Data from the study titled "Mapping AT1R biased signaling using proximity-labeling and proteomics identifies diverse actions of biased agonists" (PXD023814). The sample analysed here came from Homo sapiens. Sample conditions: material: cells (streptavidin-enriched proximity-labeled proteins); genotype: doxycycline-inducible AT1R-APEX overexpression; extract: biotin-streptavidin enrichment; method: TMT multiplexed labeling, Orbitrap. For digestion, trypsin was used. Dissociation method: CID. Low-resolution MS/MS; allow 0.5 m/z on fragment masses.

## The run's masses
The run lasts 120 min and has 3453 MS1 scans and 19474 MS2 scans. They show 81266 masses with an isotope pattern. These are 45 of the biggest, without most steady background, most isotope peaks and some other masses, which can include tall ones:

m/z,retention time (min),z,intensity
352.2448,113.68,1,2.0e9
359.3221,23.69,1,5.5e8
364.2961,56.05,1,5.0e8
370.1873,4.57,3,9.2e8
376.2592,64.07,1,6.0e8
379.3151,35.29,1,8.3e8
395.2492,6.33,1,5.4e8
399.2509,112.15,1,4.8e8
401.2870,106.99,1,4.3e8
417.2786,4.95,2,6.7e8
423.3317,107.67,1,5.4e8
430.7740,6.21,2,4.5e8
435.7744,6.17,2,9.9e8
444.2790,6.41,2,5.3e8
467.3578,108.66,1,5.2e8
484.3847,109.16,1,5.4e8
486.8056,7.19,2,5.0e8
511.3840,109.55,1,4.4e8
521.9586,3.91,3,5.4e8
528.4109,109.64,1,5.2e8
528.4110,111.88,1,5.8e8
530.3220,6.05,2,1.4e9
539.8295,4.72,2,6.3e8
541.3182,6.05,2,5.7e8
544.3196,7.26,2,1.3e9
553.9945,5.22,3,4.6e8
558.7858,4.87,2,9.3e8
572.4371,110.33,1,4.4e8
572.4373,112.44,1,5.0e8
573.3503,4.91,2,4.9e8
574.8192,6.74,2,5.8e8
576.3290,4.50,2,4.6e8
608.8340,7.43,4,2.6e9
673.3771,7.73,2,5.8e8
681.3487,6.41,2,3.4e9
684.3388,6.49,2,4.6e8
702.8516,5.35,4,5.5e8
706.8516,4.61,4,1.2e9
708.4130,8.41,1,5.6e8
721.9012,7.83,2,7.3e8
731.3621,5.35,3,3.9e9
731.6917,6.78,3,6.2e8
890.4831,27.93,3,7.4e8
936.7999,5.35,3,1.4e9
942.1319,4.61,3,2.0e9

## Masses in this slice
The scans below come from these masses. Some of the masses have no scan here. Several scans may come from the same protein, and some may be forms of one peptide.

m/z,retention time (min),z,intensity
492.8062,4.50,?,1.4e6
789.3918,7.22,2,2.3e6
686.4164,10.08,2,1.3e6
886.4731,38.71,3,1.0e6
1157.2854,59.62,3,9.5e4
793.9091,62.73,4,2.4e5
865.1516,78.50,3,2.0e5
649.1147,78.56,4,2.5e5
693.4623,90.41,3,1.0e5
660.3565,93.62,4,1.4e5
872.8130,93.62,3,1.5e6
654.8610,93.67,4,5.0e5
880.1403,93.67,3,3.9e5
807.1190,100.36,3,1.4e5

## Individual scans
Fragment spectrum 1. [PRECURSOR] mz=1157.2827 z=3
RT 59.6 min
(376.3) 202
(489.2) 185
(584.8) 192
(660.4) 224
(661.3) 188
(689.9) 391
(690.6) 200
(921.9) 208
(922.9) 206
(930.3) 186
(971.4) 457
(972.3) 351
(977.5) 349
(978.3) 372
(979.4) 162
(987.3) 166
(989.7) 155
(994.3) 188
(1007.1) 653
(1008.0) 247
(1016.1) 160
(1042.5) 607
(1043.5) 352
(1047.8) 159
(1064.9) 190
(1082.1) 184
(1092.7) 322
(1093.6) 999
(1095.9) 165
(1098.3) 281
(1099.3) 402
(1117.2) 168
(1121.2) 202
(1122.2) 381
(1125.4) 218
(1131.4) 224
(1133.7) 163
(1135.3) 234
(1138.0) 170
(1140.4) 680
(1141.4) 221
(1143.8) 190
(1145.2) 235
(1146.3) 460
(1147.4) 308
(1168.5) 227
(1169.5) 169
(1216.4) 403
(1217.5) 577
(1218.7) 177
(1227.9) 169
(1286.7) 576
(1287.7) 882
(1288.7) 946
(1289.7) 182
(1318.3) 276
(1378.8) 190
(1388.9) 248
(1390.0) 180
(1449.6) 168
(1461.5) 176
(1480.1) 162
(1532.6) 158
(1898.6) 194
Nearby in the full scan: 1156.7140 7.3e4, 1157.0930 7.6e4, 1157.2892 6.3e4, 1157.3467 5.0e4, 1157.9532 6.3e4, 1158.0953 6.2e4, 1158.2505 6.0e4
Marked peaks: y1 (376.3), y7²⁺ (489.2), b4 or y4-NH3 (660.4), b15²⁺ (921.9), b16²⁺ (971.4), y7 (977.5), y17²⁺ (978.3), b7 (987.3), b18²⁺ (1042.5), b19²⁺ (1092.7), y10 (1286.7), b10 (1318.3)
Candidate peptides:
* [+229.1629]-GYPLPDDSEDPVVDIVAATPVIN[+0.9840]GQSLTK[+229.1629], 0.70
Source protein: Membrane-associated guanylate kinase, WW and PDZ domain-containing protein 3 (MAGI3, Q5TCQ9), if the peptide is right

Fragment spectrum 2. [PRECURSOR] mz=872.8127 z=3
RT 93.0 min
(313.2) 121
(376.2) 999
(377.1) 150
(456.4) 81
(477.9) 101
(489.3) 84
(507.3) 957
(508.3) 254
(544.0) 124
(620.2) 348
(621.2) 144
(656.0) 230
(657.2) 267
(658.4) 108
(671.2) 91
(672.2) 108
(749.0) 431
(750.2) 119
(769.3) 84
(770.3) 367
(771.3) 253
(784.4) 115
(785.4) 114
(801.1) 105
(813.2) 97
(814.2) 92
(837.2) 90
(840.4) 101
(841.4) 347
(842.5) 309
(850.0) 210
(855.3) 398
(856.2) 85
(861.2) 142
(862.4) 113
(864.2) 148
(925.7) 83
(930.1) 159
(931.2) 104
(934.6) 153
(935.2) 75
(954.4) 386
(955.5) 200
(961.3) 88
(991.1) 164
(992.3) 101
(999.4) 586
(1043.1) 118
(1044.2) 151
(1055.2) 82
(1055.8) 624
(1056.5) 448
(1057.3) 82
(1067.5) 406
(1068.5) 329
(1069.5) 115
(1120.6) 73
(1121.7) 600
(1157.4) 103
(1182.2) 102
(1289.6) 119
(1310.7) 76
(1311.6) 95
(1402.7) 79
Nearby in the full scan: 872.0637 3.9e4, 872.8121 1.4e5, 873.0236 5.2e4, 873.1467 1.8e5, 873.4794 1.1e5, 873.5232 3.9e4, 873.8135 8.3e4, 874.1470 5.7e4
Marked peaks: y1 (376.2), y1 iso1 (377.1), y2 (507.3), y2 iso1 (508.3), b3 (544.0), y3 (620.2), y3 iso1 (621.2), b10²⁺ (656.0), b4 (657.2), b4 iso1 (658.4), b12²⁺ (749.0), b5 (770.3), b13²⁺ (813.2), b6 (841.4), b15²⁺ (934.6), b7 (954.4), b7 iso1 (955.5), b16²⁺ (999.4), b17²⁺ (1055.8), b8 (1067.5), b8 iso1 (1068.5), y7 (1120.6), b10 (1310.7)
Candidate peptides:
* [+229.1629]-NEALIALLNEGEELEELMK[+229.1629], 0.99
Source protein: Plastin-1 (PLS1, Q14651)

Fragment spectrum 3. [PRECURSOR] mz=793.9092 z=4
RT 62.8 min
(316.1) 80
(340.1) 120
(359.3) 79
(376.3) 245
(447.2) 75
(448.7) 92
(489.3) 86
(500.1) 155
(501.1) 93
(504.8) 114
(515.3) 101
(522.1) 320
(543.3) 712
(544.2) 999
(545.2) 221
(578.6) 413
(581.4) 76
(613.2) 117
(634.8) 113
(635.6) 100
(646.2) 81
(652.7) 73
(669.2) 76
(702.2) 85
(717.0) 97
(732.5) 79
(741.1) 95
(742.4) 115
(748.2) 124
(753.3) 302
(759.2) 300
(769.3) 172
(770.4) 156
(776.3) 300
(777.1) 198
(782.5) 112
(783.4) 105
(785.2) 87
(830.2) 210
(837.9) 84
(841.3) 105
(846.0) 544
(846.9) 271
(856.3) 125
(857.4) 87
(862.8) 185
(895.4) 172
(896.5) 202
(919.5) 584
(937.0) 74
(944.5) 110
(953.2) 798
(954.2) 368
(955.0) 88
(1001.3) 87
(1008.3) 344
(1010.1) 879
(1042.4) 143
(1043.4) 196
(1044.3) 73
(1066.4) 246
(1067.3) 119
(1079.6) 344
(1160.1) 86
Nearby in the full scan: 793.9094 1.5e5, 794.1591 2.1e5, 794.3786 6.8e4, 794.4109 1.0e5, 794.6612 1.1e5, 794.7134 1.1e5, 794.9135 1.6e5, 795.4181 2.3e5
Marked peaks: b1 (359.3), a3 (515.3), b3 (543.3), b9²⁺ (578.6), y10²⁺ (581.4), y13²⁺ (753.3), b5 (769.3), y14²⁺ (846.0), b6 (856.3), b6 iso1 (857.4), y15²⁺ or b7-H2O (895.4), y16²⁺ (953.2), b8 (1042.4), y18²⁺ (1066.4)
Candidate peptides:
* [+229.1629]-EALPESGELLDVWTELQDIHDAHGLR, 0.90
Source protein: Aftiphilin (AFTPH, Q6ULP2)

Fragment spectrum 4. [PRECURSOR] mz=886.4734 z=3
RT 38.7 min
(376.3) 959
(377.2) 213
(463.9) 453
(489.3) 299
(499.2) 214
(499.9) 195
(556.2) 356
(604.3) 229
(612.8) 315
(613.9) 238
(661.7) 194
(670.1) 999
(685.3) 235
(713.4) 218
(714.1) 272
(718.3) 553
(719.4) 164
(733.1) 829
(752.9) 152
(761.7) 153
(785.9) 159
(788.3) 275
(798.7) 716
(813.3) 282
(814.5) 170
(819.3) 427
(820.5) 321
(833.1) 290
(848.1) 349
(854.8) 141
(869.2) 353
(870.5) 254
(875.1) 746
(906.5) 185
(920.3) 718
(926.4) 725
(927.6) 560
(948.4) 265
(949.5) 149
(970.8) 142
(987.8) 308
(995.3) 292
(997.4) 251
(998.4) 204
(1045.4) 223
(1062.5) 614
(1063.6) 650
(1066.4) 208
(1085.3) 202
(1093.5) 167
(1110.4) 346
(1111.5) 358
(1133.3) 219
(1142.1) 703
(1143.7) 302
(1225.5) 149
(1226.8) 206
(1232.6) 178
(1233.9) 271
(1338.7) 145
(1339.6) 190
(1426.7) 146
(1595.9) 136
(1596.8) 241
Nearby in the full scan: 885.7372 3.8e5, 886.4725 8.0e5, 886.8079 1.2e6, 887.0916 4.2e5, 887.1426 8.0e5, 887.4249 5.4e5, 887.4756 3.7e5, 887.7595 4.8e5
Marked peaks: y1 (376.3), y1 iso1 (377.2), y2 (489.3), b9²⁺ (499.2), y3 (604.3), b12²⁺ (670.1), b13²⁺ (713.4), y4 (718.3), y4 iso1 (719.4), b15²⁺ (798.7), b7 (813.3), b7 iso1 (814.5), y5 (819.3), b17²⁺ (920.3), b8 (926.4), y6 (948.4), y6 iso1 (949.5), b18²⁺ (970.8), b9 (997.4), b9 iso1 (998.4), y7-NH3 (1045.4), y7 (1062.5), b20²⁺ (1085.3), b10 (1110.4), b11 (1225.5), y9 (1232.6), b12 (1338.7), b15 (1595.9)
Candidate peptides:
* [+229.1629]-GGEDGPAIAIDLSGINETNDLK[+229.1629], 0.99
Source protein: Plastin-1 (PLS1, Q14651)

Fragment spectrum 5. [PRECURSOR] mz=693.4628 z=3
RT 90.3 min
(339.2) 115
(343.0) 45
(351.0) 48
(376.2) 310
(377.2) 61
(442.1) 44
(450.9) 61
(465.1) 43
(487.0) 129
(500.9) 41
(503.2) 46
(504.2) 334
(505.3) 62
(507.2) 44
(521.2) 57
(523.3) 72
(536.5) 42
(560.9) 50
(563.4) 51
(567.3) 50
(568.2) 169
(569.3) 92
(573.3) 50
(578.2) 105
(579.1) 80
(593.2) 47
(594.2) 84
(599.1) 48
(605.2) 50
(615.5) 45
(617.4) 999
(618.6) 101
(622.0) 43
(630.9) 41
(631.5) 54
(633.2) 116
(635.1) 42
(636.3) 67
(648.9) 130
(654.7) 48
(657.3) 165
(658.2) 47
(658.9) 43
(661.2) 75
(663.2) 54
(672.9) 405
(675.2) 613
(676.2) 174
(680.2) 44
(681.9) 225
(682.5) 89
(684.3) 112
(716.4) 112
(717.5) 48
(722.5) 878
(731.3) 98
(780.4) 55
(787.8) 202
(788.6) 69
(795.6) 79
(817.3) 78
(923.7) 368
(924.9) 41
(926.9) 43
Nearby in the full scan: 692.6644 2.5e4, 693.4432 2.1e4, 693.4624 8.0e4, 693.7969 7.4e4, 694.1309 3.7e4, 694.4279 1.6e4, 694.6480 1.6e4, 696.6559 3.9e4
Marked peaks: y1 (376.2), y1 iso1 (377.2), y2 (504.2), y2 iso1 (505.3), y8²⁺ (578.2), y3 (617.4), b10-H2O²⁺ (672.9), b10²⁺ (681.9), b4 (682.5), y4 (716.4), y4 iso1 (717.5), b11-H2O²⁺ (722.5), b11²⁺ (731.3), b12²⁺ (787.8), b5 (795.6), b6 (923.7)
Candidate peptides:
* [+229.1629]-ILLLLQPLQTVIQK[+229.1629], 0.99
Source protein: Glomulin (GLMN, Q92990)

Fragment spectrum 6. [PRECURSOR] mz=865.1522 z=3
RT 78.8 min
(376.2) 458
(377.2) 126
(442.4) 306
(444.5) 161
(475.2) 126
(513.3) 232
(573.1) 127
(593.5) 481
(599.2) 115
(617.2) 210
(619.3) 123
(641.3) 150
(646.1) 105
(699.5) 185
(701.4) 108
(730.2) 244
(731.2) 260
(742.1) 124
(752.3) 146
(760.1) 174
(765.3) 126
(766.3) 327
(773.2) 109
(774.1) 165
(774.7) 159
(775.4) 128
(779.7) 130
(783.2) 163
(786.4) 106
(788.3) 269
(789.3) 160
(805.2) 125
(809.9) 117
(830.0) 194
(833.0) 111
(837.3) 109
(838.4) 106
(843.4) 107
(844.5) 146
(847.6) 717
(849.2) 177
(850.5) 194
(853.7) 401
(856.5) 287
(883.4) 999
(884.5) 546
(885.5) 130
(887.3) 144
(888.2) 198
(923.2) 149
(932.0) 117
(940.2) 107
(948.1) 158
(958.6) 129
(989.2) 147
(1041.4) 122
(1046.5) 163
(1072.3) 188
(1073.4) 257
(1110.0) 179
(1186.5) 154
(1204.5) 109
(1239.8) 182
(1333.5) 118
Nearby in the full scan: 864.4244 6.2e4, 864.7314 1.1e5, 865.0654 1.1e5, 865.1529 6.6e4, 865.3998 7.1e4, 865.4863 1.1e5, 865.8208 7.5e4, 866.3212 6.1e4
Marked peaks: y1 (376.2), y1 iso1 (377.2), y5²⁺ (442.4), y2 (513.3), b9²⁺ (593.5), b4 (641.3), b12²⁺ (774.7), y4 (786.4), b5 (788.3), b5 iso1 (789.3), y12²⁺ (853.7), y5 (883.4), y5 iso1 (884.5), b6 (887.3), b7 (958.6), y6 (1046.5)
Candidate peptides:
* [+229.1629]-LNLAFVANLFNTYPC[+57.0215]LHK[+229.1629], 0.99
Source protein: Plastin-1 (PLS1, Q14651)

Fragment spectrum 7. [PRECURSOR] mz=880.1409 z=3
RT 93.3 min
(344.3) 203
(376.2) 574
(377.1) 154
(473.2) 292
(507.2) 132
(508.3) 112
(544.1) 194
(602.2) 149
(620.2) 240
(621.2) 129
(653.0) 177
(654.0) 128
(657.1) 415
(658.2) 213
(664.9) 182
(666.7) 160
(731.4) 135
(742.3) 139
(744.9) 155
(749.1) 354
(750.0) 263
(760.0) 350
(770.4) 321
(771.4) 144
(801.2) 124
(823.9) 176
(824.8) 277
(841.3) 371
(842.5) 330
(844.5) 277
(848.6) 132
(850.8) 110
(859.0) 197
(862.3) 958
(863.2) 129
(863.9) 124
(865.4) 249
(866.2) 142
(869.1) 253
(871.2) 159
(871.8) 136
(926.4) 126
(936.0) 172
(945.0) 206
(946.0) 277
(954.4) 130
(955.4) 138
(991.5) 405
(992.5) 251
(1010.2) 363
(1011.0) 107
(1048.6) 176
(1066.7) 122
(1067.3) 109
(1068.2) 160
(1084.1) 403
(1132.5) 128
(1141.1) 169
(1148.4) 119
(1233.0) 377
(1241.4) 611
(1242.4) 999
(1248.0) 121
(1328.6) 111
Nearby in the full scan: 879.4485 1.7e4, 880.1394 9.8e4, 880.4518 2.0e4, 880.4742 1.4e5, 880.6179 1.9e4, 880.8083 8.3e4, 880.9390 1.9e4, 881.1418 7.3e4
Compared with scan 2, this peptide measures about 21.98 Da heavier. Recurring here: scan 2's b3, b4, b5, b6, b7, y1, y2 and y3. Moved by the same mass, divided by the ion's charge: scan 2's b12²⁺ to 760.0, b16²⁺ to 1010.2, b17²⁺ to 1066.7.
Marked peaks: b1 (344.3), y1 (376.2), y1 iso1 (377.1), b2 (473.2), y2 (507.2), b3 (544.1), y3-H2O (602.2), y3 (620.2), y3 iso1 (621.2), b4 (657.1), b4 iso1 (658.2), y9²⁺ (664.9), y4-H2O (731.4), y4 (749.1), b12²⁺ (760.0), b5 (770.4), b5 iso1 (771.4), b6 (841.3), b7 (954.4), y6 or y15²⁺ (991.5), b16²⁺ (1010.2), b17²⁺ (1066.7), b18²⁺ (1132.5), y18²⁺ (1148.4), y9 (1328.6)
Candidate peptides:
* [+229.1629]-NEALIALLNEGEELEELMK[+229.1629] and a sodium ion in place of a proton (+21.982 Da), position not fixed by the fragments, 0.90
Source protein: Plastin-1 (PLS1, Q14651)

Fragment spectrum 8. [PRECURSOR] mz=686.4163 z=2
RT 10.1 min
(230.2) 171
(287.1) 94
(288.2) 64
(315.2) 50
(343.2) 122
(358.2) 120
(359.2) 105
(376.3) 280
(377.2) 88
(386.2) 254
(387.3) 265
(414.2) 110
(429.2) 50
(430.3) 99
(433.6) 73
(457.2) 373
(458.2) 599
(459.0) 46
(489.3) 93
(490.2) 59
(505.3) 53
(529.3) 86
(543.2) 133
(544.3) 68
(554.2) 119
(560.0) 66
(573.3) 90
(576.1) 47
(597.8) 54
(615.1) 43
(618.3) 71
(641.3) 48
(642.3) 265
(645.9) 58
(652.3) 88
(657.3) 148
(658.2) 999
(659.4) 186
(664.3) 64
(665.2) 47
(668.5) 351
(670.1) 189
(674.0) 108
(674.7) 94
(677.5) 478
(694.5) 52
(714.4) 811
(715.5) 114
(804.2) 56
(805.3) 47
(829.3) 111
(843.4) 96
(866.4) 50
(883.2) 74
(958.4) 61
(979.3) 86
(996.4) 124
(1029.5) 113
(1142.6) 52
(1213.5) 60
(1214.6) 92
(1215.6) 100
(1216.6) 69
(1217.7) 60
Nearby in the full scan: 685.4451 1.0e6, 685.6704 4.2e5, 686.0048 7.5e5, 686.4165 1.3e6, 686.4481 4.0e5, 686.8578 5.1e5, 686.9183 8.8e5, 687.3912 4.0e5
Marked peaks: a1 (315.2), b1 (343.2), y1-H2O (358.2), y1 (376.3), y1 iso1 (377.2), a2 (386.2), b2 (414.2), y2 (489.3), b3 (543.2), b4-NH3 (641.3), y4 (657.3), b4 (658.2), b4 iso1 (659.4), precursor-H2O²⁺ (677.5), y5 (714.4), y5 iso1 (715.5), y6 (829.3), b7-NH3 (866.4), b7 (883.2), y7 (958.4), b8 (996.4), y8 (1029.5)
Candidate peptides:
* [+229.1629]-LAEDGPAIK[+229.1629], 0.99
Source protein: Membrane-associated guanylate kinase, WW and PDZ domain-containing protein 3 (MAGI3, Q5TCQ9)

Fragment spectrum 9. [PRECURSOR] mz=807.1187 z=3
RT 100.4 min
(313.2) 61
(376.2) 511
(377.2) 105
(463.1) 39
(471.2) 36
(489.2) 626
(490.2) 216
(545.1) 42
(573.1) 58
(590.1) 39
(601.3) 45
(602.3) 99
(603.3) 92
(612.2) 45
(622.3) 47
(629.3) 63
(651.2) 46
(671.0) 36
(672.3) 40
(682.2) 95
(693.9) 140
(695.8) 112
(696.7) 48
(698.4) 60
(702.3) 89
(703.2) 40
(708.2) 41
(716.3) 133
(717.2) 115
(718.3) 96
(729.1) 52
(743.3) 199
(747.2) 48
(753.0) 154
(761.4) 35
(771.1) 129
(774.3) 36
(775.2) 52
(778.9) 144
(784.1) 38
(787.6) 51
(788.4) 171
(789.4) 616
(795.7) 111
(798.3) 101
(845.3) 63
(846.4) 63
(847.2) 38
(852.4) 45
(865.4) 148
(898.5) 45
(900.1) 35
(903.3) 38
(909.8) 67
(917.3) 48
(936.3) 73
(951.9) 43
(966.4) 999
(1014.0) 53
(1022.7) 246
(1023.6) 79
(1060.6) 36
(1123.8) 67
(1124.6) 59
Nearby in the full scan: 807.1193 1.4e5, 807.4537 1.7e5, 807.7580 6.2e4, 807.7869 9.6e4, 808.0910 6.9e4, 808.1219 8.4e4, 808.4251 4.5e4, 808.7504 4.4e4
Marked peaks: y1 (376.2), y1 iso1 (377.2), y2 (489.2), y2 iso1 (490.2), y3 (602.3), b10²⁺ (695.8), y4-H2O (698.4), b4 (702.3), b4 iso1 (703.2), y4 (716.3), b11-H2O²⁺ (743.3), b12-H2O²⁺ (778.9), b12²⁺ (788.4), b13²⁺ (852.4), y6-H2O (898.5), b15²⁺ (966.4), b16²⁺ (1022.7)
Candidate peptides:
* [+229.1629]-MDILVTETEELAENILK[+229.1629], 0.90
Source protein: HAUS augmin-like complex subunit 2 (HAUS2, Q9NVX0)

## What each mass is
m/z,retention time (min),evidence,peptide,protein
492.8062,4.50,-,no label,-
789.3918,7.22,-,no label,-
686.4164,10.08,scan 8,[+229.1629]-LAEDGPAIK[+229.1629],MAGI3
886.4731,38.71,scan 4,[+229.1629]-GGEDGPAIAIDLSGINETNDLK[+229.1629],PLS1
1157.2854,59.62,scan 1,[+229.1629]-GYPLPDDSEDPVVDIVAATPVIN[+0.9840]GQSLTK[+229.1629] (uncertain),"MAGI3, if the peptide is right"
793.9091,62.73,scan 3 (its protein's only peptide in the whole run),[+229.1629]-EALPESGELLDVWTELQDIHDAHGLR,AFTPH (rests on one peptide)
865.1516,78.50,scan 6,[+229.1629]-LNLAFVANLFNTYPC[+57.0215]LHK[+229.1629],PLS1
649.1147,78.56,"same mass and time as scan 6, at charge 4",[+229.1629]-LNLAFVANLFNTYPC[+57.0215]LHK[+229.1629],PLS1
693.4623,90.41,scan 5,[+229.1629]-ILLLLQPLQTVIQK[+229.1629],GLMN
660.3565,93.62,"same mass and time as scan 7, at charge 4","[+229.1629]-NEALIALLNEGEELEELMK[+229.1629] and a sodium ion in place of a proton (+21.982 Da), position not fixed by the fragments",PLS1
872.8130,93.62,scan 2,[+229.1629]-NEALIALLNEGEELEELMK[+229.1629],PLS1
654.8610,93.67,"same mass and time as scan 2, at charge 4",[+229.1629]-NEALIALLNEGEELEELMK[+229.1629],PLS1
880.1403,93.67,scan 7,"[+229.1629]-NEALIALLNEGEELEELMK[+229.1629], carrying a sodium ion in place of a proton (+21.982 Da) at an undetermined site",PLS1
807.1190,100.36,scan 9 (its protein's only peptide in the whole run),[+229.1629]-MDILVTETEELAENILK[+229.1629],HAUS2 (rests on one peptide)

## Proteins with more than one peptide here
- Scans 2, 4, 6 and 7: 3 peptides of Plastin-1 (PLS1, Q14651). These scans cover residues 247-265, 312-333 and 363-380 of its 629 residues.